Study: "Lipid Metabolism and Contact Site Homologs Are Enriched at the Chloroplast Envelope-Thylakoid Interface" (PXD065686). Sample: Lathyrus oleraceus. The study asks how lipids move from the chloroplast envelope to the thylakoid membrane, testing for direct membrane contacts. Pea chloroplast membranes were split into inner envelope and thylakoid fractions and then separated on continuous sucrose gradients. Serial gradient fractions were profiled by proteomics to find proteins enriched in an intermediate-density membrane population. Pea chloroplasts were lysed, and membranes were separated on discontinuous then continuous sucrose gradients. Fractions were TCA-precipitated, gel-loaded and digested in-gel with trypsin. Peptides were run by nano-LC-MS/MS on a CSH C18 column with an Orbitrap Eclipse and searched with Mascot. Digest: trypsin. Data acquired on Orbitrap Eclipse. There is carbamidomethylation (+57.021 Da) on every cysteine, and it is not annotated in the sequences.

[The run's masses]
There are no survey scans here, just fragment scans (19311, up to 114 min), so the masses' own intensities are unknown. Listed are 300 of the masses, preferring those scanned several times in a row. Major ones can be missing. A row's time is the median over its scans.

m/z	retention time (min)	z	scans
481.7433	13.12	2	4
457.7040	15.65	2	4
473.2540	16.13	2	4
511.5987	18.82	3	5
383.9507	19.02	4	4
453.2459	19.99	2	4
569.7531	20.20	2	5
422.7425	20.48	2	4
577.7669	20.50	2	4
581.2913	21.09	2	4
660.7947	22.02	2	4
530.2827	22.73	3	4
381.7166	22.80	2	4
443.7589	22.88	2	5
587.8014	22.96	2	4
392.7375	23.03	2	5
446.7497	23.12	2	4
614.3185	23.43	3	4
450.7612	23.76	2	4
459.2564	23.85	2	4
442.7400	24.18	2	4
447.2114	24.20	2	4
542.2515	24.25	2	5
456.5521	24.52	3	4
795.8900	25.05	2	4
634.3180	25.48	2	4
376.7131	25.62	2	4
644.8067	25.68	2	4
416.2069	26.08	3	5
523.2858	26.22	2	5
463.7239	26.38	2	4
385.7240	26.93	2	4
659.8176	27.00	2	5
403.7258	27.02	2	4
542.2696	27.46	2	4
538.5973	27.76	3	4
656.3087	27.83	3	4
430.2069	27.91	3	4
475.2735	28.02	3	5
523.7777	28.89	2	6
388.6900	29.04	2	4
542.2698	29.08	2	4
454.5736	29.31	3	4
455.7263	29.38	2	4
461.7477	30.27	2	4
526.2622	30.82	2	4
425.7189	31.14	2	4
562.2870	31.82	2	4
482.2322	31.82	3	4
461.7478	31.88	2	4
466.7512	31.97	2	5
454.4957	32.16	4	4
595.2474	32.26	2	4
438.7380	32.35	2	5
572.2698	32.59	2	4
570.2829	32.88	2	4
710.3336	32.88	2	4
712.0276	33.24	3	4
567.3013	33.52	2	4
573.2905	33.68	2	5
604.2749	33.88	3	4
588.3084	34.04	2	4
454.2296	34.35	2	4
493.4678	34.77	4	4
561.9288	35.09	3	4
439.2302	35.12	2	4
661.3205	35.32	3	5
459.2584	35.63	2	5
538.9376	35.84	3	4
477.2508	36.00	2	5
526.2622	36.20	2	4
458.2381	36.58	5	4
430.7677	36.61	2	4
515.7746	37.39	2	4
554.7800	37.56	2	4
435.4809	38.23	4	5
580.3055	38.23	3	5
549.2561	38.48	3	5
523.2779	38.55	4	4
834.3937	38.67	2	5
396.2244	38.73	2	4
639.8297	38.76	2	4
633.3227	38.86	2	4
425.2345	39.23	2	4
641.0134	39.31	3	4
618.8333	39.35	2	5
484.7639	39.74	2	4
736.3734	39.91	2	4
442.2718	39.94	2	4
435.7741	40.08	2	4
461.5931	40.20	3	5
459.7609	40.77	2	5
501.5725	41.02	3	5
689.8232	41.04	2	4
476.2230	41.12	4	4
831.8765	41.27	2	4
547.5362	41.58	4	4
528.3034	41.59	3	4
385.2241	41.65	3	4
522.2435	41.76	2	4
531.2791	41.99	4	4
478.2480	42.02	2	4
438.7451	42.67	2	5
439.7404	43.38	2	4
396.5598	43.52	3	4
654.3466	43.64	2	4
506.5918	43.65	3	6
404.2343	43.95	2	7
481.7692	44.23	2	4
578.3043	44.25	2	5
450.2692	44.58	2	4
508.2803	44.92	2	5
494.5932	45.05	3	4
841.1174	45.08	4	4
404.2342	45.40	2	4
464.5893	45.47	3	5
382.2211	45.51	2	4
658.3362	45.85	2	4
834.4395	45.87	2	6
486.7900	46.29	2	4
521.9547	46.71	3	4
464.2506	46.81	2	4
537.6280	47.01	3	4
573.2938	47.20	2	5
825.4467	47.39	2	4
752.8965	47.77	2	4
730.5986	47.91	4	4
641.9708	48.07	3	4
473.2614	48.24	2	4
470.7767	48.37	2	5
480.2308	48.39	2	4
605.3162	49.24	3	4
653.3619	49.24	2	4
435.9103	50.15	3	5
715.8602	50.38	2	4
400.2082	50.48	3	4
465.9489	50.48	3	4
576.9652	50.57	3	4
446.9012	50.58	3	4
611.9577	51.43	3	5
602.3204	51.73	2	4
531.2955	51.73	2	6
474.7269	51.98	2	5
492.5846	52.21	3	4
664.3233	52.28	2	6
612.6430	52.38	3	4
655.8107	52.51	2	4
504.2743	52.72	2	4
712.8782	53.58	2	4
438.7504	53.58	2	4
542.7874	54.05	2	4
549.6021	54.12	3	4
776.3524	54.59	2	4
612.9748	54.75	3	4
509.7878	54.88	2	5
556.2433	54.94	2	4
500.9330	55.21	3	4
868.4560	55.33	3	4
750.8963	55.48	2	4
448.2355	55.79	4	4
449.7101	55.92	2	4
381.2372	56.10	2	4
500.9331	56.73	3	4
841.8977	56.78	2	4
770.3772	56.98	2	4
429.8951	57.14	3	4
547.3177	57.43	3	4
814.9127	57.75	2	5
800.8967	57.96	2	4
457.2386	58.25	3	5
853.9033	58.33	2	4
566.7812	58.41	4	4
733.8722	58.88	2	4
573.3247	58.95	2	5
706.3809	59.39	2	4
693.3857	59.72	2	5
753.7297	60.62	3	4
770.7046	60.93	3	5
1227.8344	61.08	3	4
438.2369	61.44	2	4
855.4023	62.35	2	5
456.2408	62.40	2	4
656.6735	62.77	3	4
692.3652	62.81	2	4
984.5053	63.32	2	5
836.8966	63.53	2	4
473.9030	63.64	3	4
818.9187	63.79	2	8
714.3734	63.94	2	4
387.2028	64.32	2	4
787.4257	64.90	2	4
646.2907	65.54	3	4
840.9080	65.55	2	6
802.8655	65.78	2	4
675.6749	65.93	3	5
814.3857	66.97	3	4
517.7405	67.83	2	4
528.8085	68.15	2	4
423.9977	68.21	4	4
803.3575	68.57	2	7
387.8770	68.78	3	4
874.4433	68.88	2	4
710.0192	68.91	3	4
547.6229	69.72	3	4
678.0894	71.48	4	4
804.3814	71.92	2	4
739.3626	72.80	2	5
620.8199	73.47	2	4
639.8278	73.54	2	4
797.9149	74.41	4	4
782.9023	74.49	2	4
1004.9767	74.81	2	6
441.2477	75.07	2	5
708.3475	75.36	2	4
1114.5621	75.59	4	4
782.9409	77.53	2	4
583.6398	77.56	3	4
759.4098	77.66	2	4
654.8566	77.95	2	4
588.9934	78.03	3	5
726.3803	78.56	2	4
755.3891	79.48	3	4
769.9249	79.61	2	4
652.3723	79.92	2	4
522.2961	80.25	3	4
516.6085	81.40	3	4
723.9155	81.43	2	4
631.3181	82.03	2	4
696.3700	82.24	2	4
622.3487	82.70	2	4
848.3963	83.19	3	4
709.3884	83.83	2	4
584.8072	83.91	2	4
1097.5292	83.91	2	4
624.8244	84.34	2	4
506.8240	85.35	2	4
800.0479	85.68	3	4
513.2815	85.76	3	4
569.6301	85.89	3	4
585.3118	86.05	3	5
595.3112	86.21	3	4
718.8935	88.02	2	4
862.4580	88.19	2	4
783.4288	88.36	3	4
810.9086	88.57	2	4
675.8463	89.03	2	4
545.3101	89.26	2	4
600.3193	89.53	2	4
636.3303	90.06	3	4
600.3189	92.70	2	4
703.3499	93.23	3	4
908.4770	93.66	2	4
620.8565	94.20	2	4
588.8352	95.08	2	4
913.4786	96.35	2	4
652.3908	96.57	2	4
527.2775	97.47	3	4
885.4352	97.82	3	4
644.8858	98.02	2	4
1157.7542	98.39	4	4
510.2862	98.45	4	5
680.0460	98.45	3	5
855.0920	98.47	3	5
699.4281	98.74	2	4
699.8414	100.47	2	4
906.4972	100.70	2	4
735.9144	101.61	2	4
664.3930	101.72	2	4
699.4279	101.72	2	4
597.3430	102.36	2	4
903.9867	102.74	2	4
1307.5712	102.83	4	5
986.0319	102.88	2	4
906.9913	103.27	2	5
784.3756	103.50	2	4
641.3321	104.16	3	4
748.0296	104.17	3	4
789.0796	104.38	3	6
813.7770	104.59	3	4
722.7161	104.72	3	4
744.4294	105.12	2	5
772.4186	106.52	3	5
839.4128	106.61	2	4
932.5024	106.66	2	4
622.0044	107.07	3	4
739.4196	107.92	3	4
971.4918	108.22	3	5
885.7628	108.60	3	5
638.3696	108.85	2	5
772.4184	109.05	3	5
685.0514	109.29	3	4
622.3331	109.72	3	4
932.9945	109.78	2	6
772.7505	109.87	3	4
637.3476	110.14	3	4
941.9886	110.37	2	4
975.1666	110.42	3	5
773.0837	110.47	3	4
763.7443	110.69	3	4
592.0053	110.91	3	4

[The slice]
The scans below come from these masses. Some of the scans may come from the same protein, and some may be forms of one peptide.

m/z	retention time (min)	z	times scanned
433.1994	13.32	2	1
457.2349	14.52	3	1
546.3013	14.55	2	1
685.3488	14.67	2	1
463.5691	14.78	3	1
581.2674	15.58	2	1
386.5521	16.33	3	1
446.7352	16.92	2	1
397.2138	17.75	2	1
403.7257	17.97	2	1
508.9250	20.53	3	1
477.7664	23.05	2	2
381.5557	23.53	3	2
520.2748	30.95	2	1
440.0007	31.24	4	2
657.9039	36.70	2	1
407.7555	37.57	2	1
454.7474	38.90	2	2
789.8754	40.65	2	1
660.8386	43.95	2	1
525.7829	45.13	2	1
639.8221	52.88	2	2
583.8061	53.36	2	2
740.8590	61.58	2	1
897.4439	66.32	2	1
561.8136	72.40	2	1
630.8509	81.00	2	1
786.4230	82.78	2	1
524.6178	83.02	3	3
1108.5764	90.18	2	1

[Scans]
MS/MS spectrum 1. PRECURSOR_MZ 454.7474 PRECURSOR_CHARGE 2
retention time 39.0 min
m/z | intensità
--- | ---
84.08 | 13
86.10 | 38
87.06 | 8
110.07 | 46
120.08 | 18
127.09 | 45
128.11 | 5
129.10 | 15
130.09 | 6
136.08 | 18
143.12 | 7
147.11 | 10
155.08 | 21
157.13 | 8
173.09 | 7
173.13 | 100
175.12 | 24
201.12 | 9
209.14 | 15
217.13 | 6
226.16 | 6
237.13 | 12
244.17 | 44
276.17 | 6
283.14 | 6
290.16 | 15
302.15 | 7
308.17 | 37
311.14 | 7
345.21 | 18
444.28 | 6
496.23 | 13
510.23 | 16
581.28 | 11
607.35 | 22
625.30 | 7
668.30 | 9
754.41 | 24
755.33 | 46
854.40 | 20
Proposed peptide: GPFYVTPK - 0.99
Matched peaks: immonium K-NH3 84.08; immonium F 120.08; a2 127.09; y1-H2O 129.10; y1-NH3 130.09; immonium Y 136.08; y1 147.11; b2 155.08; y2-H2O 226.16; y2 244.17; b3 302.15; y3 345.21; y4 444.28; y5 607.35; y6 754.41
Probable co-eluting peptide: SLGLHVSSAGYDR, 3+, precursor 454.57. Ions: y1 175.12; b2 201.12; y4 510.23; y6 668.30; y7 755.33; y8 854.40

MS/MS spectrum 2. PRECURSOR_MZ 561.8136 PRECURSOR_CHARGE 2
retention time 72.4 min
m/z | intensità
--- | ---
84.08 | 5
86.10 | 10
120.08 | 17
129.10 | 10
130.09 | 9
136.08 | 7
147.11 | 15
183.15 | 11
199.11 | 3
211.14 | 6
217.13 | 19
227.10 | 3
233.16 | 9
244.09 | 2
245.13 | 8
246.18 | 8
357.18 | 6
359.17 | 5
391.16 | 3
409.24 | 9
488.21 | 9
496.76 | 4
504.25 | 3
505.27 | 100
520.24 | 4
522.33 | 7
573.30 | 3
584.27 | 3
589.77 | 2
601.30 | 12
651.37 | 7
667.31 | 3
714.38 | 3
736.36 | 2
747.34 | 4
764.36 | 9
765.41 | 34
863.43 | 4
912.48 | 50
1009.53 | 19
Proposed peptide: LPFNELYVK - 0.99
Matched peaks: immonium K-NH3 84.08; immonium L/I 86.10; immonium F 120.08; y1-H2O 129.10; y1-NH3 130.09; immonium Y 136.08; y1 147.11; a2 183.15; b2 211.14; int PF-CO 217.13; int NE 244.09; int PF 245.13; y2 246.18; int NEL 357.18; int PFN 359.17; int FNE 391.16; y3 409.24; int PFNE 488.21; y8-NH3++ 496.76; int FNEL 504.25; y8++ 505.27; int NELY 520.24; y4 522.33; a5 573.30; b5-NH3 584.27; b5 601.30; y5 651.37; b6 714.38; int PFNELY 764.36; y6 765.41; y7 912.48; y8 1009.53

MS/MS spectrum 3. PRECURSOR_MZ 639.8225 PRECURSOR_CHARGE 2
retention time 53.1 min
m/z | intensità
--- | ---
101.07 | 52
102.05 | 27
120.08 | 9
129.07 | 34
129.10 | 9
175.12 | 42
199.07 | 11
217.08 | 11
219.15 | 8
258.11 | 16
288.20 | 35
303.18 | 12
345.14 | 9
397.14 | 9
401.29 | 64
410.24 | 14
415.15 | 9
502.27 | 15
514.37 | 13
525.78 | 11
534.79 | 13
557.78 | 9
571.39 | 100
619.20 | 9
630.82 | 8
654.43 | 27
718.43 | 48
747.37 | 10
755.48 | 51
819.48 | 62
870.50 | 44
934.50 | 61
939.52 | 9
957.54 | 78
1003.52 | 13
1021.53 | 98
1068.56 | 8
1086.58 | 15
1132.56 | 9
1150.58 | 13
Proposed peptide: GAESDTM[+15.9949]GLLLR - 0.99
Matched peaks: a2 101.07; immonium E 102.05; b2 129.07; y1 175.12; int ES-H2O 199.07; int ES 217.08; b3 258.11; y2 288.20; b4 345.14; y3 401.29; y7++ 410.24; y9-H2O++ 502.27; y4 514.37; y5 571.39; precursor-H2O++ 630.82; y6-CH4SO 654.43; y6 718.43; y7-CH4SO 755.48; y7 819.48; y8-CH4SO 870.50; y8 934.50; y9-CH4SO 957.54; y9-H2O 1003.52; y9 1021.53; y10-CH4SO 1086.58; y10-H2O 1132.56; y10 1150.58

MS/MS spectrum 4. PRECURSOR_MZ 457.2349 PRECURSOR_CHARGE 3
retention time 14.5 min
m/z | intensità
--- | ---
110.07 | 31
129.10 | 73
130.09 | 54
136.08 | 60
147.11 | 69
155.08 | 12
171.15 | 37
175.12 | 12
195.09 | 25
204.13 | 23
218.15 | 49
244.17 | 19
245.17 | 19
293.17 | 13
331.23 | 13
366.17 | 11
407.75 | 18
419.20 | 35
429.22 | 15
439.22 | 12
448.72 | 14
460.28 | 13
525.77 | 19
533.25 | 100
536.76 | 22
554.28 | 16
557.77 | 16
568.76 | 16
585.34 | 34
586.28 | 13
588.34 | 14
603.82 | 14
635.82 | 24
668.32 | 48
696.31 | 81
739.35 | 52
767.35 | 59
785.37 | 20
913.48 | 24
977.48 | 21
Proposed peptide: VVGHGM[+15.9949]NAQELAK - 0.99
Matched peaks: immonium H 110.07; y1-H2O 129.10; y1-NH3 130.09; y1 147.11; a2 171.15; y2 218.15; y3 331.23; y4 460.28; y10-CH4SO++ 525.77; y11-CH4SO++ 554.28; y10++ 557.77; y11++ 586.28; y5 588.34; y12-CH4SO++ 603.82; y12++ 635.82; y9-CH4SO 913.48; y9 977.48
Probable co-eluting peptide: RFDNYAK, 2+, precursor 457.23. Ions: b3 419.20; b4 533.25; b5 696.31; b6 767.35

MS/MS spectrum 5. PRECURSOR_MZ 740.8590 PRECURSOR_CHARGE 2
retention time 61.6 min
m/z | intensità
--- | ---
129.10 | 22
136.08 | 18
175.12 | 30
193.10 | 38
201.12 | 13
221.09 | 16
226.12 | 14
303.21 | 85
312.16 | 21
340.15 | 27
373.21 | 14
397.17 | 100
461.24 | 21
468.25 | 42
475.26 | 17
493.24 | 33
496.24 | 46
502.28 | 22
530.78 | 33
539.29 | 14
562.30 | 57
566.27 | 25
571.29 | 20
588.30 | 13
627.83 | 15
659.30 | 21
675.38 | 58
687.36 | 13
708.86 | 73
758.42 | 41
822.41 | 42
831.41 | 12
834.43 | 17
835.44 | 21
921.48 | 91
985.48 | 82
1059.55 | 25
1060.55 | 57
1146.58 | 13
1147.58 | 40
Proposed peptide: [-17.0265]-QDIGVYM[+15.9949]LSGDKR - 0.99
Matched peaks: immonium Y 136.08; y1 175.12; int LS 201.12; y2 303.21; a3 312.16; b3 340.15; b4 397.17; y8-CH4SO++ 461.24; a5 468.25; y4 475.26; y8++ 493.24; b5 496.24; y10-CH4SO++ 539.29; y5 562.30; y10++ 571.29; y11++ 627.83; b6 659.30; y6 675.38; precursor-CH4SO++ 708.86; y7-CH4SO 758.42; y7 822.41; y8-CH4SO 921.48; y8 985.48
Probable co-eluting peptide: GYISPQFVTNPEK, 2+, precursor 740.38. Ions: b2 221.09; y3 373.21; y5 588.30; y9 1059.55; y10 1146.58

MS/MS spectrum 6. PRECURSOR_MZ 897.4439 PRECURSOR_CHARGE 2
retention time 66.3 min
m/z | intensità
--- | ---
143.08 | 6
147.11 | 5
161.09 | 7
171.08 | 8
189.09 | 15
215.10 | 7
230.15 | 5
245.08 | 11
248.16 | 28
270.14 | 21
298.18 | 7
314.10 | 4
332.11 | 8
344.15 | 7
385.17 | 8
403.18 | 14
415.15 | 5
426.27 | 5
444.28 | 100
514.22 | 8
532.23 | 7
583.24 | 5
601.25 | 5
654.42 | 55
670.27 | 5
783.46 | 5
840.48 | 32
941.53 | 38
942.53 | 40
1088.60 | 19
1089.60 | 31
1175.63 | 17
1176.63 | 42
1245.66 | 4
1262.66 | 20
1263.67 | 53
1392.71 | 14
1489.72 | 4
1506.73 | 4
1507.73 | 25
Proposed peptide: STVDESSFTGEPLPVTK - 0.99
Matched peaks: y1 147.11; a2 161.09; b2-H2O 171.08; b2 189.09; int VD 215.10; y2-H2O 230.15; int DE 245.08; y2 248.16; b3-H2O 270.14; int PVT 298.18; int DES-H2O 314.10; int DES 332.11; int VDE 344.15; b4-H2O 385.17; b4 403.18; y4-H2O 426.27; y4 444.28; b5-H2O 514.22; b5 532.23; b6-H2O 601.25; y6 654.42; y7 783.46; y8 840.48; y9 941.53; y9 iso1 942.53; y10 1088.60; y11 1175.63; y12 1262.66; y14 1506.73

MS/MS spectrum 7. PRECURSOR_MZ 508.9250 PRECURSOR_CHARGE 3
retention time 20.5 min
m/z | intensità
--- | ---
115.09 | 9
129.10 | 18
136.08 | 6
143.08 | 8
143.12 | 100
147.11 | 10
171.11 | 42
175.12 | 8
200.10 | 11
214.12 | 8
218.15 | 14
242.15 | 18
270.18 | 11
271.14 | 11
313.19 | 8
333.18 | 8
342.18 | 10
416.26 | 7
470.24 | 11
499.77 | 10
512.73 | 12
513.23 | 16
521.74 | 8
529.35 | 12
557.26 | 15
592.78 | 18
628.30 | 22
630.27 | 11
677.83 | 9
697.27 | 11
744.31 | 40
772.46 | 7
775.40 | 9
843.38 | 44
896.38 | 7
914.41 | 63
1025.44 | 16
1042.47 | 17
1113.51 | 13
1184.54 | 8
Proposed peptide: AVVAAAQAVNCHDAK - 0.99
Matched peaks: int AA-CO 115.09; y1-H2O 129.10; int AA 143.08; a2 143.12; y1 147.11; b2 171.11; int AQ 200.10; int VN 214.12; y2 218.15; int VAA 242.15; b3 270.18; int AAQ 271.14; int VAAA 313.19; y3 333.18; int AAAQ 342.18; y4 470.24; y9-H2O++ 512.73; y9-NH3++ 513.23; y9++ 521.74; y10++ 557.26; y11++ 592.78; y12++ 628.30; y5 630.27; y13++ 677.83; y6 744.31; y7 843.38; y8 914.41; y9-NH3 1025.44; y9 1042.47; y10 1113.51; y11 1184.54

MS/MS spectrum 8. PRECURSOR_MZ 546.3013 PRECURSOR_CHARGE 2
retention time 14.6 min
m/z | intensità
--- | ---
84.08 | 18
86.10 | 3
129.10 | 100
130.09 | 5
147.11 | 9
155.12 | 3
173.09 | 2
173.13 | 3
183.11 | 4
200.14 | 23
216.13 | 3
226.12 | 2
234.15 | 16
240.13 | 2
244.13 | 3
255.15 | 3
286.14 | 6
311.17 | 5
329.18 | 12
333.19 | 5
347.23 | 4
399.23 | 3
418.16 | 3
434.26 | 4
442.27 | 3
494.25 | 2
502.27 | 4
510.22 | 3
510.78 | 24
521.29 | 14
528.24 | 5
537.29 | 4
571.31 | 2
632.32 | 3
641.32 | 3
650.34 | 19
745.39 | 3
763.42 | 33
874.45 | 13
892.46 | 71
Proposed peptide: AKELESSISK - 0.99
Matched peaks: immonium K-NH3 84.08; immonium L/I 86.10; y1-H2O 129.10; y1-NH3 130.09; y1 147.11; b2-NH3 183.11; b2 200.14; y2-H2O 216.13; y2 234.15; b3-H2O 311.17; b3 329.18; y3 347.23; y4 434.26; b4 442.27; y9-NH3++ 502.27; y9++ 510.78; y5 521.29; precursor-H2O++ 537.29; b5 571.31; y6-H2O 632.32; b6-NH3 641.32; y6 650.34; y7 763.42; y8-H2O 874.45; y8 892.46

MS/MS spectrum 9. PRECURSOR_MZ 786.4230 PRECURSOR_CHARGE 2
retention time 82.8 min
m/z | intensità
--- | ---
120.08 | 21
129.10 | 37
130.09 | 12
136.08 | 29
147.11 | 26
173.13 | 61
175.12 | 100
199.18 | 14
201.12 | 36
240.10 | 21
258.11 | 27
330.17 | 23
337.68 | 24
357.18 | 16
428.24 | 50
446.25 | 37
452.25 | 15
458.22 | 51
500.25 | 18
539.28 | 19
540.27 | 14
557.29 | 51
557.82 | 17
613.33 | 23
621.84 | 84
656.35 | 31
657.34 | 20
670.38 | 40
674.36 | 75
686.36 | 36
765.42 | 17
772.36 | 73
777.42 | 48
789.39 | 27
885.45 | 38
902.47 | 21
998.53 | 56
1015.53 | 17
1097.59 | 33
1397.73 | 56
Proposed peptide: SLEQVLIDIDRDR - 0.99
Matched peaks: a2 173.13; y1 175.12; b2 201.12; int EQ-H2O 240.10; int EQ 258.11; b3 330.17; y3-H2O 428.24; y3 446.25; b4 458.22; int DIDR 500.25; b5-H2O 539.28; b5-NH3 540.27; b5 557.29; y9++ 557.82; y10-NH3++ 613.33; y10++ 621.84; y5-H2O 656.35; y5-NH3 657.34; b6 670.38; y5 674.36; y11++ 686.36; y6-NH3 772.36; precursor-H2O++ 777.42; y6 789.39; y7-NH3 885.45; y7 902.47; y8-NH3 998.53; y8 1015.53; y9-NH3 1097.59; b12 1397.73

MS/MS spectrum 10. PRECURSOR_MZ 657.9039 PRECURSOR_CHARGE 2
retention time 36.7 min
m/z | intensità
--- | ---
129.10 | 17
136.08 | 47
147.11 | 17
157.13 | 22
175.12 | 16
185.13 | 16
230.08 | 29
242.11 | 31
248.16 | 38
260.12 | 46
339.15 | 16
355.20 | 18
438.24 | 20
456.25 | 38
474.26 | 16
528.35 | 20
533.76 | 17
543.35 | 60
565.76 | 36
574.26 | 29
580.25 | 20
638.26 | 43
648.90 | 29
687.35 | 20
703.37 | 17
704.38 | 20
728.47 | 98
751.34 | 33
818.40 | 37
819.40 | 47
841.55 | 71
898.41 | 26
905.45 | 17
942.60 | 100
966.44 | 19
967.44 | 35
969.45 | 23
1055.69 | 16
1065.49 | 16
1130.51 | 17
Proposed peptide: TGTLTIGKPVVTK - 0.99
Matched peaks: y1-H2O 129.10; y1 147.11; b3-H2O 242.11; y2 248.16; b3 260.12; b4-H2O 355.20; b5-H2O 456.25; b5 474.26; y10++ 528.35; y5 543.35; precursor-H2O++ 648.90; y7 728.47; y8 841.55; y9 942.60; y10 1055.69
Probable co-eluting peptide: NACAFLGDGM[+15.9949]SR, 2+, precursor 657.78. Ions: y1 175.12; y6 638.26; y7 751.34; y8 898.41; y9 969.45

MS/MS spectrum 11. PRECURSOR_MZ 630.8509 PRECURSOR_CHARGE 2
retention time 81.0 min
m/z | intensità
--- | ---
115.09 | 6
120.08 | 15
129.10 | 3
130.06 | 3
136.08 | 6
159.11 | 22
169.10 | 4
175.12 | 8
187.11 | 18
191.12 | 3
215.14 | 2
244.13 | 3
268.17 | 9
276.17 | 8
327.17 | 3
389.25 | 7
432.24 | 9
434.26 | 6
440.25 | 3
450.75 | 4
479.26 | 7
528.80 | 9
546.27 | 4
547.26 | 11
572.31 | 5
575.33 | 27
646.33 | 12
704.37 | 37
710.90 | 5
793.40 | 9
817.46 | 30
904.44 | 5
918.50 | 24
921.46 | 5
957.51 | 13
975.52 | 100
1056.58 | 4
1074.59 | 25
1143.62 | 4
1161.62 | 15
Proposed peptide: VSVGTLEWITR - 0.99
Matched peaks: a2 159.11; b2-H2O 169.10; y1 175.12; b2 187.11; int TL 215.14; int SVG 244.13; b3-H2O 268.17; y2 276.17; y3 389.25; y7-H2O++ 450.75; y8-H2O++ 479.26; y9-H2O++ 528.80; y10-H2O++ 572.31; y4 575.33; y5 704.37; y6 817.46; y7 918.50; y8-H2O 957.51; y8 975.52; y9-H2O 1056.58; y9 1074.59; y10-H2O 1143.62; y10 1161.62
Probable co-eluting peptide: FANNVYGGM[+15.9949]QFVDWAR, 3+, precursor 630.96. Ions: y3 432.24; b5 546.27; y4 547.26; y5 646.33; y6 793.40; y7 921.46

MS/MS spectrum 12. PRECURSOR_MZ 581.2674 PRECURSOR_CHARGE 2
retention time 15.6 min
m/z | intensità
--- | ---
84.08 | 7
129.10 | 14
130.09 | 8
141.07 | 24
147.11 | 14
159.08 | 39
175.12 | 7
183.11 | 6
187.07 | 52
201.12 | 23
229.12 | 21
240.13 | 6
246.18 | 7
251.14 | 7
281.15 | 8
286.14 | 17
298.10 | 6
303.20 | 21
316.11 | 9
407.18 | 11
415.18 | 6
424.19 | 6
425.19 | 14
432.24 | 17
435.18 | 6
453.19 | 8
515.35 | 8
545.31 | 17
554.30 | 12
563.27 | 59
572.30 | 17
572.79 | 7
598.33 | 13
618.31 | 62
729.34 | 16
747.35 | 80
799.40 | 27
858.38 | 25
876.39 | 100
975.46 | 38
Proposed peptide: GEVEEGEEGVK - 0.99
Matched peaks: immonium K-NH3 84.08; y1-H2O 129.10; y1-NH3 130.09; y1 147.11; a2 159.08; b2 187.07; int EV-CO 201.12; int EV 229.12; y2 246.18; y5++ 281.15; b3 286.14; int EEG-H2O 298.10; y3 303.20; int EEG 316.11; b4 415.18; y4 432.24; y6 618.31; y7-H2O 729.34; y7 747.35; y8-H2O 858.38; y8 876.39; y9 975.46

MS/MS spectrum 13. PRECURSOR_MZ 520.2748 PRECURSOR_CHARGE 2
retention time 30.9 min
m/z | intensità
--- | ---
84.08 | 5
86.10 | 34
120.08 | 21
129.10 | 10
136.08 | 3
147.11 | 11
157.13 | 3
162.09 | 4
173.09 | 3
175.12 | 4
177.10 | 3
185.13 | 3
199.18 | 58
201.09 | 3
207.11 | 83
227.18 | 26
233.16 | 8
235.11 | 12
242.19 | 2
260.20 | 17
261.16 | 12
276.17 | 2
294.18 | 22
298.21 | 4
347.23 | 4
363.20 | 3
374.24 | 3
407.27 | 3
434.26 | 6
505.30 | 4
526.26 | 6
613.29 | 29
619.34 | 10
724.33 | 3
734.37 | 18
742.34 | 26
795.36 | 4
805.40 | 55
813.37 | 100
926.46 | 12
Proposed peptide: LLAESYTSR - 0.99
Matched peaks: immonium L/I 86.10; immonium Y 136.08; int LA-CO 157.13; int AE-CO 173.09; y1 175.12; int LA 185.13; a2 199.18; int AE 201.09; b2 227.18; b3 298.21; y3 363.20; y4 526.26; y5 613.29; y6-H2O 724.33; y6 742.34; y7-H2O 795.36; y7 813.37; y8 926.46
Probable co-eluting peptide: SFADNASSLK, 2+, precursor 520.26. Ions: y1 147.11; b2 235.11; y2 260.20; y3 347.23; y4 434.26; y5 505.30; y6 619.34; y7 734.37; y8 805.40

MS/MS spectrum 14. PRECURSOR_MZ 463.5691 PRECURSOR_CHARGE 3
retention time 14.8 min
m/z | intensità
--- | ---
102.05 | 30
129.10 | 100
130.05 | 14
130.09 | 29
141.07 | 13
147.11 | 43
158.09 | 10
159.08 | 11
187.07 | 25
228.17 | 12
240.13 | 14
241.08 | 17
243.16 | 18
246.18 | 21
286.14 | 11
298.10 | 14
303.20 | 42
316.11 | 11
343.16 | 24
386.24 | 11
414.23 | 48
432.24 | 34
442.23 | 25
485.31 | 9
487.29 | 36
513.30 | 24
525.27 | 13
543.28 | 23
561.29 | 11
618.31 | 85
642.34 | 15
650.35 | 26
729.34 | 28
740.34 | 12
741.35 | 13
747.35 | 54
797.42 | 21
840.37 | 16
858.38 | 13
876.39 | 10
Relative to scan 12, this peptide measures about 227.17 Da heavier. Shared peaks include that scan's y1, y2, y3, y4, y6, y7 and y8. Moved by the same mass: scan 12's b2 to 414.23 (b4 here), b3 to 513.30 (b5 here), b4 to 642.34 (b6 here).
Proposed peptide: VKGEVEEGEEGVK - 0.99
Matched peaks: immonium E 102.05; y1-H2O 129.10; y1-NH3 130.09; y1 147.11; int GE-CO 159.08; int GE 187.07; b2 228.17; y2 246.18; int GEV 286.14; int EEG-H2O 298.10; y3 303.20; int EEG 316.11; a4 386.24; b4 414.23; y4 432.24; a5 485.31; b5 513.30; y5-H2O 543.28; y5 561.29; y6 618.31; b6 642.34; y7-H2O 729.34; y7 747.35; y8-H2O 858.38; y8 876.39

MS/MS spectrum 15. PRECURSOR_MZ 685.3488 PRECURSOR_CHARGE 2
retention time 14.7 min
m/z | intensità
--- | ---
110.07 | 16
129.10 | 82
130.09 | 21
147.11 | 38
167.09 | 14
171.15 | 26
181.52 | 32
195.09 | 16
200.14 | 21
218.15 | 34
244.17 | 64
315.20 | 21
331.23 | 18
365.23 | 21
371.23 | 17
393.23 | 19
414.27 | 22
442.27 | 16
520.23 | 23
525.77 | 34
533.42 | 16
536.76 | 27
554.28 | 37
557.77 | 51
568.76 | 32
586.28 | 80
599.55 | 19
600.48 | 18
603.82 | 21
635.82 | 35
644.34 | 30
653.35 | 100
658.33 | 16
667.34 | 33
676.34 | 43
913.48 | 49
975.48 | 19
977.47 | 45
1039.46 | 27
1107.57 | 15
Same neutral mass as scan 4, at another charge and at about the same time. Recurring here: that scan's y1, y2, y3, y9, y10++, y11++ and y12++.
Proposed peptide: VVGHGM[+15.9949]NAQELAK - 0.99
Matched peaks: immonium H 110.07; y1-H2O 129.10; y1-NH3 130.09; y1 147.11; a2 171.15; y2-H2O 200.14; y2 218.15; y3 331.23; a4 365.23; b4 393.23; y4-H2O 442.27; b10++ 520.23; y10-CH4SO++ 525.77; y11-CH4SO++ 554.28; y10++ 557.77; y11++ 586.28; y12-CH4SO++ 603.82; y12++ 635.82; precursor-CH4SO++ 653.35; precursor-H2O++ 676.34; y9-CH4SO 913.48; y9 977.47; b10 1039.46

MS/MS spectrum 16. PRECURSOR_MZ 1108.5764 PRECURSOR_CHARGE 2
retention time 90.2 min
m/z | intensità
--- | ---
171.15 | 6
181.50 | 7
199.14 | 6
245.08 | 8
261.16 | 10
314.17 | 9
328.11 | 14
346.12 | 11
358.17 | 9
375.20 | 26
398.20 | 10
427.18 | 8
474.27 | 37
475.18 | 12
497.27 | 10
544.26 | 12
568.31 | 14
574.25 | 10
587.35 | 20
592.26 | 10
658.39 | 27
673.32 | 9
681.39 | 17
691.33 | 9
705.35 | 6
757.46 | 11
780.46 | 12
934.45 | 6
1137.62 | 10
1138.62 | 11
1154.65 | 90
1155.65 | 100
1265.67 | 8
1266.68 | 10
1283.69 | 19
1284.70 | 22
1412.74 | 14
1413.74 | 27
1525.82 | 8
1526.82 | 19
Proposed peptide: VVDETFLEEPGSGVVAIVNNK - 0.99
Matched peaks: a2 171.15; b2 199.14; int DE 245.08; y2 261.16; b3 314.17; int DET-H2O 328.11; int DET 346.12; y3-NH3 358.17; y3 375.20; int PGSGV 398.20; y4 474.27; int PGSGVV 497.27; b5 544.26; y5 587.35; y6 658.39; b6-H2O 673.32; b6 691.33; y7 757.46; y12-NH3 1137.62; y12-NH3 iso1 1138.62; y12 1154.65; y12 iso1 1155.65; y13 1283.69; y13 iso1 1284.70; y14 1412.74; y15 1525.82

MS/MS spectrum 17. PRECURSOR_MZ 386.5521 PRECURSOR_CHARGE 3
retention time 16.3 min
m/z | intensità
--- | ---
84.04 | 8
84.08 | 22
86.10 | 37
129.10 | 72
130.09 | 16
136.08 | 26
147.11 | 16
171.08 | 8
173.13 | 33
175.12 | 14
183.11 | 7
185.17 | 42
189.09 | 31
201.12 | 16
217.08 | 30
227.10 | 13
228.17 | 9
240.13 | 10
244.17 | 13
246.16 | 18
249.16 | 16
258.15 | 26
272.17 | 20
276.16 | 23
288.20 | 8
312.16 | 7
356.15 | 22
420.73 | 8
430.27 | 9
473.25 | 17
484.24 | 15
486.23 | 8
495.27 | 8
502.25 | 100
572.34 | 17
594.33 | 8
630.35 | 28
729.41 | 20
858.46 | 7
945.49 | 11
Proposed peptide: VLSEVKPEEK - 0.99
Matched peaks: immonium E-H2O 84.04; immonium K-NH3 84.08; immonium L/I 86.10; y1-H2O 129.10; y1-NH3 130.09; y1 147.11; int LS-CO 173.13; int LS-H2O 183.11; a2 185.17; int SE-CO 189.09; int LS 201.12; int SE 217.08; int PE 227.10; int VK 228.17; y2-H2O 258.15; y2 276.16; int PEE 356.15; y7-H2O++ 420.73; y8++ 473.25; y4-H2O 484.24; y4 502.25; y5 630.35; y6 729.41; y7 858.46; y8 945.49

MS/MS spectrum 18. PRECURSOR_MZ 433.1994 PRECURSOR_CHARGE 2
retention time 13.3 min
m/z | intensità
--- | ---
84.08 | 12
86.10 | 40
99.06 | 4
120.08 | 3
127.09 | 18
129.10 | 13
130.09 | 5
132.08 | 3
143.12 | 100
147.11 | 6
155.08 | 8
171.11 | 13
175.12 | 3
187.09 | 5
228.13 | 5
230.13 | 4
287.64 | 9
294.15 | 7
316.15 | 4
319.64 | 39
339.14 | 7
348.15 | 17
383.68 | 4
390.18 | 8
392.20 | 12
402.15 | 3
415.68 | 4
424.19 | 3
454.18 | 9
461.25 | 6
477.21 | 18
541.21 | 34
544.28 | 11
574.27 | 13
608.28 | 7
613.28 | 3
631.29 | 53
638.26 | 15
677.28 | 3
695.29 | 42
Proposed peptide: GLGPSCM[+15.9949]K - 0.99
Matched peaks: immonium K-NH3 84.08; immonium L/I 86.10; int GP-CO 127.09; y1-H2O 129.10; y1-NH3 130.09; a2 143.12; y1 147.11; int GP 155.08; b2 171.11; b3 228.13; y5-CH4SO++ 287.64; y2 294.15; y6-CH4SO++ 316.15; y5++ 319.64; y6-H2O++ 339.14; y6++ 348.15; y3-CH4SO 390.18; int GPSC 402.15; precursor-H2O++ 424.19; y3 454.18; y4-CH4SO 477.21; y4 541.21; y5-CH4SO 574.27; y6-CH4SO 631.29; y5 638.26; y6-H2O 677.28; y6 695.29

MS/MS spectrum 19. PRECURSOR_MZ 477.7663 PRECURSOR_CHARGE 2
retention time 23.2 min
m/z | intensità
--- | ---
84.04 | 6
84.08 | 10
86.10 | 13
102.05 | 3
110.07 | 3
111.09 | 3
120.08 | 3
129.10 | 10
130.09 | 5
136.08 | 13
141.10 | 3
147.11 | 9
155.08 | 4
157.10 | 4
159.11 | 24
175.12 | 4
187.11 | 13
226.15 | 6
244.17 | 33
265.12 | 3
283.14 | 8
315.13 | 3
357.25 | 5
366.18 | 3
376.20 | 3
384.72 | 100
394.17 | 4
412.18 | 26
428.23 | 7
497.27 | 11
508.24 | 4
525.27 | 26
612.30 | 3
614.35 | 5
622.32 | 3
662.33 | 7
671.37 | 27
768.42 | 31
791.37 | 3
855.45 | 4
Proposed peptide: VSPGQEIPK - 0.99
Matched peaks: immonium E-H2O 84.04; immonium K-NH3 84.08; immonium L/I 86.10; immonium E 102.05; y1-H2O 129.10; y1-NH3 130.09; y1 147.11; int PG 155.08; a2 159.11; b2 187.11; y2-H2O 226.15; y2 244.17; int PGQ 283.14; int GQE 315.13; y3 357.25; y7-NH3++ 376.20; y7++ 384.72; int PGQE 412.18; y8++ 428.23; int PGQEI 525.27; y5 614.35; int PGQEIP 622.32; y6 671.37; y7 768.42; y8 855.45

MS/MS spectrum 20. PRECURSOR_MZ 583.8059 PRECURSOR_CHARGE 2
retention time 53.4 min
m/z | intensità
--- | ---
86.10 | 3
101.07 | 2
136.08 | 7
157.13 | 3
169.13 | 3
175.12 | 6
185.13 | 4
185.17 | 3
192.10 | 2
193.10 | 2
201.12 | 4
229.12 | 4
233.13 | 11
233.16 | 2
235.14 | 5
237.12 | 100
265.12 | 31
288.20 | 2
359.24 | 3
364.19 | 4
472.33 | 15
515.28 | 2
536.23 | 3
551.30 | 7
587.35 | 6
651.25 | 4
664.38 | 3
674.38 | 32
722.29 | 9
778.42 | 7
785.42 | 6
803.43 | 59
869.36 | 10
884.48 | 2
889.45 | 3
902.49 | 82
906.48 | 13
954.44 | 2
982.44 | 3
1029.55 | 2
Proposed peptide: TYVESDLALR - 0.99
Matched peaks: immonium L/I 86.10; immonium Y 136.08; y1 175.12; int VE-CO 201.12; int VE 229.12; a2 237.12; b2 265.12; y2 288.20; y3 359.24; b3 364.19; y4 472.33; y5 587.35; y6 674.38; y7-H2O 785.42; y7 803.43; y8-H2O 884.48; y8 902.49
Probable co-eluting peptide: IALFADNSCR, 2+, precursor 583.79. Ions: b2 185.13; y4 536.23; y5 651.25; y6 722.29; y7 869.36; y8 982.44

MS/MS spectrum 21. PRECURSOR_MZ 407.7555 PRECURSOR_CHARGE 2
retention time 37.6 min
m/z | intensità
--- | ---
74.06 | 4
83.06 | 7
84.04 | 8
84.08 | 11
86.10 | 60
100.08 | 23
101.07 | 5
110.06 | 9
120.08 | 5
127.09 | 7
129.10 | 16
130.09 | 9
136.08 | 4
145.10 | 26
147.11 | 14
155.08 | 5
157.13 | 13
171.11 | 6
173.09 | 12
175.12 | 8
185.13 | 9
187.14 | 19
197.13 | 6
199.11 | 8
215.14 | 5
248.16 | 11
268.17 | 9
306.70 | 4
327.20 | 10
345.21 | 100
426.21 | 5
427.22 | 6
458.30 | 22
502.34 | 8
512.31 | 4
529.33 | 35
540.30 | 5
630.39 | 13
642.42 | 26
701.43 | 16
Proposed peptide: ATLALPTK - 0.99
Matched peaks: immonium T 74.06; immonium K-NH3 84.08; immonium L/I 86.10; y1-H2O 129.10; y1-NH3 130.09; a2 145.10; y1 147.11; b2-H2O 155.08; int LA-CO 157.13; int PT-CO 171.11; b2 173.09; int LA 185.13; int TL-CO 187.14; int TL-H2O 197.13; int PT 199.11; int TL 215.14; y2 248.16; b3-H2O 268.17; y3-H2O 327.20; y3 345.21; y4 458.30; y5-NH3 512.31; y5 529.33; y6 642.42

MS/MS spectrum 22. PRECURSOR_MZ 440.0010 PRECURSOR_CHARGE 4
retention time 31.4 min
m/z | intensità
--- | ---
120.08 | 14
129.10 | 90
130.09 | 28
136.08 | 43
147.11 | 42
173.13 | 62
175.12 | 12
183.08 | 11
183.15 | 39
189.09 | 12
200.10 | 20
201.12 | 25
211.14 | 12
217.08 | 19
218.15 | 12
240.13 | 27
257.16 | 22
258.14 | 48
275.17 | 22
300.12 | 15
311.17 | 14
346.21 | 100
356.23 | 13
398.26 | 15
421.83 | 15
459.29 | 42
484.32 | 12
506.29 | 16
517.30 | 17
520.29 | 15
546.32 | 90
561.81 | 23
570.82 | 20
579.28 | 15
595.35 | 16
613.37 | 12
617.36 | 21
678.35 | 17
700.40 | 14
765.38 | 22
Proposed peptide: KNLKEPISETASLAQK - 0.99
Matched peaks: y1-H2O 129.10; y1-NH3 130.09; y1 147.11; int IS-CO 173.13; int PI-CO 183.15; int SE-CO 189.09; int AQ 200.10; int IS 201.12; int PI 211.14; int SE 217.08; y2-H2O 257.16; y2-NH3 258.14; y2 275.17; y3 346.21; b3 356.23; y4 459.29; b4 484.32; b9++ 520.29; y5 546.32; b10-H2O++ 561.81; b10++ 570.82; b5-H2O 595.35; b5 613.37; y6 617.36; y7-H2O 700.40

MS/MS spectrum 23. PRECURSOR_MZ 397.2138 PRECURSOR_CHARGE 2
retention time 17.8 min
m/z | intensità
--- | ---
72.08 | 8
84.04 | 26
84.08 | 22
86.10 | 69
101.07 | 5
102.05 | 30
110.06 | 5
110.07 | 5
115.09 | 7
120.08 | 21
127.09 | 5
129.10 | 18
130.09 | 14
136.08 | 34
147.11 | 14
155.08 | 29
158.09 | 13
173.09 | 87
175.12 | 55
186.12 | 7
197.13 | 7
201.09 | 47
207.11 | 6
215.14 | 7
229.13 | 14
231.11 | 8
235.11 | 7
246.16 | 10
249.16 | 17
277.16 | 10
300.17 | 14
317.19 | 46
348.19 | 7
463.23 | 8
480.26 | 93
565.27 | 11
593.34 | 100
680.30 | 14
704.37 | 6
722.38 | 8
Proposed peptide: AELYAAR - 0.99
Matched peaks: immonium E-H2O 84.04; immonium L/I 86.10; immonium E 102.05; immonium Y 136.08; y1-NH3 158.09; a2 173.09; y1 175.12; b2 201.09; int YA-CO 207.11; y2-NH3 229.13; int YA 235.11; y2 246.16; int LY-CO 249.16; int LY 277.16; y3-NH3 300.17; y3 317.19; int LYA 348.19; y4-NH3 463.23; y4 480.26; y5 593.34; y6-H2O 704.37; y6 722.38

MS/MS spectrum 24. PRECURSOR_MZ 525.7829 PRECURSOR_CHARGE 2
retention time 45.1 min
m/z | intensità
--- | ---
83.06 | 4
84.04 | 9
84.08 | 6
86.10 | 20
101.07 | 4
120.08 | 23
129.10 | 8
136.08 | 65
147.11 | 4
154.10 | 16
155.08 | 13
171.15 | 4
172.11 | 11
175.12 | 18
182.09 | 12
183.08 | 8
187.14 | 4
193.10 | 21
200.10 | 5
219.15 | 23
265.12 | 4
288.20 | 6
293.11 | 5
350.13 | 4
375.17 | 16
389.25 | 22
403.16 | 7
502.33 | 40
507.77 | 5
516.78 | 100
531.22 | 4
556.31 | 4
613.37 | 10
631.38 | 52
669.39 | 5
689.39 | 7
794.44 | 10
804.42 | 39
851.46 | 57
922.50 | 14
Proposed peptide: QAGYELTIR - 0.99
Matched peaks: immonium E-H2O 84.04; immonium L/I 86.10; a1 101.07; immonium Y 136.08; a2 172.11; y1 175.12; b2-H2O 182.09; b2-NH3 183.08; b2 200.10; int YE-CO 265.12; y2 288.20; int YE 293.11; int GYE 350.13; y3 389.25; b4-NH3 403.16; y4 502.33; precursor-H2O++ 516.78; b5-H2O 531.22; y5-H2O 613.37; y5 631.38; y6 794.44; y7 851.46; y8 922.50

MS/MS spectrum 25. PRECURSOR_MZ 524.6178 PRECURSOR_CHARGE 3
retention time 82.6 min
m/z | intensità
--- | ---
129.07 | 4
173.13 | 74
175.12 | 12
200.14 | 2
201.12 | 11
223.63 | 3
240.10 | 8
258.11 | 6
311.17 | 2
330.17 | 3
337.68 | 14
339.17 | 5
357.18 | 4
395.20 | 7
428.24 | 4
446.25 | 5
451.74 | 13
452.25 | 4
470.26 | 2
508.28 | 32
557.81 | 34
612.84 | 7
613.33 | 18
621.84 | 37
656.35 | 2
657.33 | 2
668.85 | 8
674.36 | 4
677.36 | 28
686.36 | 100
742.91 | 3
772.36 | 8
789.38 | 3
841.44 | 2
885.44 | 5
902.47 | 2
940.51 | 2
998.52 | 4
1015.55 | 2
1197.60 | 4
Same neutral mass as scan 9, in a different charge state and at about the same time. Shared peaks include scan 9's y3, y5, y6, y7, y8, y9++, y10++ and y11++.
Proposed peptide: SLEQVLIDIDRDR - 0.99
Matched peaks: a2 173.13; y1 175.12; b2 201.12; y3++ 223.63; int EQ-H2O 240.10; int EQ 258.11; b3 330.17; y5++ 337.68; int EQV-H2O 339.17; int EQV 357.18; y6++ 395.20; y3-H2O 428.24; y3 446.25; y7++ 451.74; int LEQV 470.26; y8++ 508.28; y9++ 557.81; y10-H2O++ 612.84; y10-NH3++ 613.33; y10++ 621.84; y5-H2O 656.35; y5-NH3 657.33; y5 674.36; y11-H2O++ 677.36; y11++ 686.36; y12++ 742.91; y6-NH3 772.36; y6 789.38; y7-NH3 885.44; y7 902.47; y8-NH3 998.52; y8 1015.55

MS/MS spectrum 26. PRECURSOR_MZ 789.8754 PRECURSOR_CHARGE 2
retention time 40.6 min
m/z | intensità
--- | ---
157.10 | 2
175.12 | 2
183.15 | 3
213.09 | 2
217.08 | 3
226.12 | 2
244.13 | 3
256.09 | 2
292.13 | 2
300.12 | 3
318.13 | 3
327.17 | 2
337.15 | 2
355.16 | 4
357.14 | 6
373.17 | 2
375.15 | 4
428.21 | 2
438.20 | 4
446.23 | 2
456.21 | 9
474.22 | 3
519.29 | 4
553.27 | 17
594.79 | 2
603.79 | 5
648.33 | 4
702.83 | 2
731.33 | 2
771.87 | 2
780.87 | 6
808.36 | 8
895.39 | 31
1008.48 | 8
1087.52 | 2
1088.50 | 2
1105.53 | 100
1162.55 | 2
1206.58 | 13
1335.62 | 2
Proposed peptide: VGSETPISCESSGLR - 0.99
Matched peaks: b2 157.10; y1 175.12; int SE 217.08; b3-H2O 226.12; b3 244.13; int SET-H2O 300.12; int SET 318.13; b4-H2O 355.16; b4 373.17; int GSET 375.15; a5 446.23; b5-H2O 456.21; b5 474.22; y5 519.29; y10++ 553.27; y11-H2O++ 594.79; y11++ 603.79; y6 648.33; y13-H2O++ 702.83; y14-H2O++ 731.33; precursor-H2O++ 780.87; y7 808.36; y8 895.39; y9 1008.48; y10-H2O 1087.52; y10-NH3 1088.50; y10 1105.53; y11 1206.58; y12 1335.62

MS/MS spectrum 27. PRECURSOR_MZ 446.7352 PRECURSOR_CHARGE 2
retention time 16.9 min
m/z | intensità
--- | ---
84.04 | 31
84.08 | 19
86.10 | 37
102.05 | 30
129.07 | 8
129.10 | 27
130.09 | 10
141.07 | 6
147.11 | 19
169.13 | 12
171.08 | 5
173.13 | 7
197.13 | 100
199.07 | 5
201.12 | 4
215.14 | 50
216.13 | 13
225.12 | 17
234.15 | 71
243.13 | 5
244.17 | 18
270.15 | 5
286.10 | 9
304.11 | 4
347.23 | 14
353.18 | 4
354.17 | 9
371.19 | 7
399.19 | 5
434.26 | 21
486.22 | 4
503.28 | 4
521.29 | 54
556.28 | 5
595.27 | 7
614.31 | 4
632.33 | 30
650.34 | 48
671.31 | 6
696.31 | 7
Relative to scan 8, this peptide measures about 199.13 Da lighter. The peaks in common include scan 8's y1, y2, y3, y4, y5 and y6. Shifted by that mass: that scan's b4 to 243.13 (b2 here).
Proposed peptide: ELESSISK - 0.99
Matched peaks: immonium E-H2O 84.04; immonium K-NH3 84.08; immonium L/I 86.10; a1 102.05; y1-H2O 129.10; y1-NH3 130.09; y1 147.11; int SI-CO 173.13; int SI 201.12; a2 215.14; y2-H2O 216.13; b2-H2O 225.12; y2 234.15; b2 243.13; int ESS-H2O 286.10; int ESS 304.11; y3 347.23; b3-H2O 354.17; y4 434.26; y5-H2O 503.28; y5 521.29; y6-H2O 632.33; y6 650.34

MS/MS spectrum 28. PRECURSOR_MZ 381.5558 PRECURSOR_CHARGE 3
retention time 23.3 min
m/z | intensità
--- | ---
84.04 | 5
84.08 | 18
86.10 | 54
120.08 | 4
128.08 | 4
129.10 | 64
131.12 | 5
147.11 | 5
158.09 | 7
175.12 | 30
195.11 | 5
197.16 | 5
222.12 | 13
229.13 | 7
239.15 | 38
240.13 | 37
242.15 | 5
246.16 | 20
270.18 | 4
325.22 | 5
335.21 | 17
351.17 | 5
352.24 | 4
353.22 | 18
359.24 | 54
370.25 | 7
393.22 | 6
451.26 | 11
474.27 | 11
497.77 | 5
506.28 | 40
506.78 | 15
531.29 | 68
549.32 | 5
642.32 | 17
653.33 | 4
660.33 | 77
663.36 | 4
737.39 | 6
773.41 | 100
Proposed peptide: IQKLEGDLAR - 0.99
Matched peaks: immonium E-H2O 84.04; immonium K-NH3 84.08; immonium L/I 86.10; y1-NH3 158.09; y1 175.12; y2-NH3 229.13; b2 242.15; y2 246.16; b3-H2O 352.24; b3-NH3 353.22; y3 359.24; b3 370.25; y8++ 451.26; y4 474.27; y9-H2O++ 506.28; y9-NH3++ 506.78; y5 531.29; y6-H2O 642.32; y6 660.33; y7 773.41

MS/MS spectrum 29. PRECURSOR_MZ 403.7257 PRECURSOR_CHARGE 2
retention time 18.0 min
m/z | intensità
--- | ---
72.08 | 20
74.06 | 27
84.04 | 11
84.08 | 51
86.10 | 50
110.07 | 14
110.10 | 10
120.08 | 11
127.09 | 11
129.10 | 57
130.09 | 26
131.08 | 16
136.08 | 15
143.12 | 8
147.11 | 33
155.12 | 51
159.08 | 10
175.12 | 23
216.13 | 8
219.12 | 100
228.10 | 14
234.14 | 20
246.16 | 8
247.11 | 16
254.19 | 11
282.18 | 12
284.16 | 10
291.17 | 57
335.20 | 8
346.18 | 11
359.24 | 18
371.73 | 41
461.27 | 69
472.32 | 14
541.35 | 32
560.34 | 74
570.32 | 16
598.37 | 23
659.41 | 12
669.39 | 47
Proposed peptide: M[+15.9949]VVGIGSK - 0.99
Matched peaks: immonium V 72.08; immonium K-NH3 84.08; immonium L/I 86.10; y1-H2O 129.10; y1-NH3 130.09; y1 147.11; y2-H2O 216.13; a2 219.12; y2 234.14; b2 247.11; b3-CH4SO 282.18; y3 291.17; b3 346.18; precursor-CH4SO++ 371.73; y5 461.27; y6 560.34; y7 659.41

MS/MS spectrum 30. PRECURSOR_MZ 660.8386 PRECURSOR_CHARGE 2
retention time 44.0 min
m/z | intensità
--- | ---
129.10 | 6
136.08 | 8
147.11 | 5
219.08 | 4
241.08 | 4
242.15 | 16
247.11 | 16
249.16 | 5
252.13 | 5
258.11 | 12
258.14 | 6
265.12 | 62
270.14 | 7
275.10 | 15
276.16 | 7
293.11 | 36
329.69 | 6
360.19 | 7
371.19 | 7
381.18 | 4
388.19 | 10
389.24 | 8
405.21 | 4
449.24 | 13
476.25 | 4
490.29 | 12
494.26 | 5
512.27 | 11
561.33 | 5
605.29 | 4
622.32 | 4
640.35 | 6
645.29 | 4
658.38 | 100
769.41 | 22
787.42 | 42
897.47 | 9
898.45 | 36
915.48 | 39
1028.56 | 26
Proposed peptide: EYIQEPATIEK - 0.99
Matched peaks: y1-H2O 129.10; immonium Y 136.08; y1 147.11; int IQ 242.15; int PAT-H2O 252.13; int QE 258.11; y2-H2O 258.14; a2 265.12; int PAT 270.14; b2-H2O 275.10; y2 276.16; b2 293.11; y6++ 329.69; int IQE 371.19; b3-H2O 388.19; y3 389.24; int YIQ 405.21; y8-H2O++ 449.24; y4 490.29; int PATIE 512.27; y5 561.33; b5-H2O 645.29; y6 658.38; y7-H2O 769.41; y7 787.42; y8-H2O 897.47; y8-NH3 898.45; y8 915.48; y9 1028.56

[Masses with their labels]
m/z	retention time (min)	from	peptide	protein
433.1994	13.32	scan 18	GLGPSCM[+15.9949]K	Adenine nucleotide transporter bt1 (A0A9D4WKY1)
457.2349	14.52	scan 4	VVGHGM[+15.9949]NAQELAK	Methyltransferase type 11 domain-containing protein (A0A9D4Y325)
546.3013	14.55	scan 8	AKELESSISK	Clp R domain-containing protein (A0A9D4YIS2)
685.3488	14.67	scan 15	VVGHGM[+15.9949]NAQELAK	Methyltransferase type 11 domain-containing protein (A0A9D4Y325)
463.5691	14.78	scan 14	VKGEVEEGEEGVK	Adenine nucleotide transporter bt1 (A0A9D4WKY1)
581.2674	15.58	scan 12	GEVEEGEEGVK	Adenine nucleotide transporter bt1 (A0A9D4WKY1)
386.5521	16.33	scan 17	VLSEVKPEEK	Polyamine N-acetyltransferase 1 (A0A9D4VMG0)
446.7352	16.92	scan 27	ELESSISK	Clp R domain-containing protein (A0A9D4YIS2)
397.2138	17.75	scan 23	AELYAAR	CHLD
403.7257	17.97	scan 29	M[+15.9949]VVGIGSK	Mitochondrial adenine nucleotide transporter BTL1 (A0A9D5A422)
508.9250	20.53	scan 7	AVVAAAQAVNCHDAK	Polyamine N-acetyltransferase 1 (A0A9D4VMG0)
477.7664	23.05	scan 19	VSPGQEIPK	Clp R domain-containing protein (A0A9D4YIS2)
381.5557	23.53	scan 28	IQKLEGDLAR	Transmembrane protein (A0A9D4ZTS6)
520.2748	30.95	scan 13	LLAESYTSR	CHLD
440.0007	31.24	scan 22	KNLKEPISETASLAQK	Transmembrane protein (A0A9D4ZTS6)
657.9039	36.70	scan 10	TGTLTIGKPVVTK	Polyamine N-acetyltransferase 1 (A0A9D4VMG0)
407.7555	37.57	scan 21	ATLALPTK	Biotin carboxyl carrier protein of acetyl-CoA carboxylase (A0A9D4Y3Z0)
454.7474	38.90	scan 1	GPFYVTPK	RING-type E3 ubiquitin transferase (A0A9D4WAR0)
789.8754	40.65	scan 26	VGSETPISCESSGLR	RING-type E3 ubiquitin transferase (A0A9D4WAR0)
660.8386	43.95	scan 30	EYIQEPATIEK	Mitochondrial ATP synthase subunit G protein (A0A9D4ZUL7)
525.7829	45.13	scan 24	QAGYELTIR	Biotin carboxyl carrier protein of acetyl-CoA carboxylase (A0A9D4Y3Z0)
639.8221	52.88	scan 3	GAESDTM[+15.9949]GLLLR	ATP-dependent Clp protease proteolytic subunit (A0A9D4YKP0)
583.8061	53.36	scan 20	TYVESDLALR	Polyamine N-acetyltransferase 1 (A0A9D4VMG0)
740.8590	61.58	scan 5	[-17.0265]-QDIGVYM[+15.9949]LSGDKR	Polyamine N-acetyltransferase 1 (A0A9D4VMG0)
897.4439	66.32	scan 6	STVDESSFTGEPLPVTK	Polyamine N-acetyltransferase 1 (A0A9D4VMG0)
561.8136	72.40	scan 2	LPFNELYVK	Adenine nucleotide transporter bt1 (A0A9D4WKY1)
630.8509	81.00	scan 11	VSVGTLEWITR	Polyamine N-acetyltransferase 1 (A0A9D4VMG0)
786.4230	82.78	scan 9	SLEQVLIDIDRDR	ATP-dependent Clp protease proteolytic subunit (A0A9D4YKP0)
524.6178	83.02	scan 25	SLEQVLIDIDRDR	ATP-dependent Clp protease proteolytic subunit (A0A9D4YKP0)
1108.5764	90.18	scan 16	VVDETFLEEPGSGVVAIVNNK	Polyamine N-acetyltransferase 1 (A0A9D4VMG0)

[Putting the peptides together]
- Scans 1 and 26: 2 peptides of RING-type E3 ubiquitin transferase (KIW84_064611, A0A9D4WAR0). These scans cover residues 108-122 and 246-253 of its 386 residues.
- Scans 2, 12, 14 and 18: 4 peptides of Adenine nucleotide transporter bt1 (KIW84_051024, A0A9D4WKY1). These scans cover residues 60-68, 83-95 and 362-369 of its 395 residues.
- Scans 3, 9 and 25: 2 peptides of ATP-dependent Clp protease proteolytic subunit (KIW84_024125, A0A9D4YKP0). These scans cover residues 84-95 and 230-242 of its 297 residues.
- Scans 5, 6, 7, 10, 11, 16, 17 and 20: 8 peptides of Polyamine N-acetyltransferase 1 (KIW84_072501, A0A9D4VMG0). These scans cover residues 419-435, 587-599, 642-677, 679-689, 740-752, 769-778 and 924-933 of its 941 residues.
- Scans 8, 19 and 27: 3 peptides of Clp R domain-containing protein (KIW84_025271, A0A9D4YIS2). These scans cover residues 77-85 and 218-227 of its 233 residues.
- Scans 13 and 23: 2 peptides of Magnesium-chelatase subunit ChlD, chloroplastic (CHLD, O22437). These scans cover residues 355-361 and 577-585 of its 754 residues.
- Scans 21 and 24: 2 peptides of Biotin carboxyl carrier protein of acetyl-CoA carboxylase (KIW84_036079, A0A9D4Y3Z0). These scans cover residues 143-151 and 199-206 of its 289 residues.
- Scans 22 and 28: 2 peptides of Transmembrane protein (KIW84_071498, A0A9D4ZTS6). These scans cover residues 149-158 and 182-197 of its 262 residues.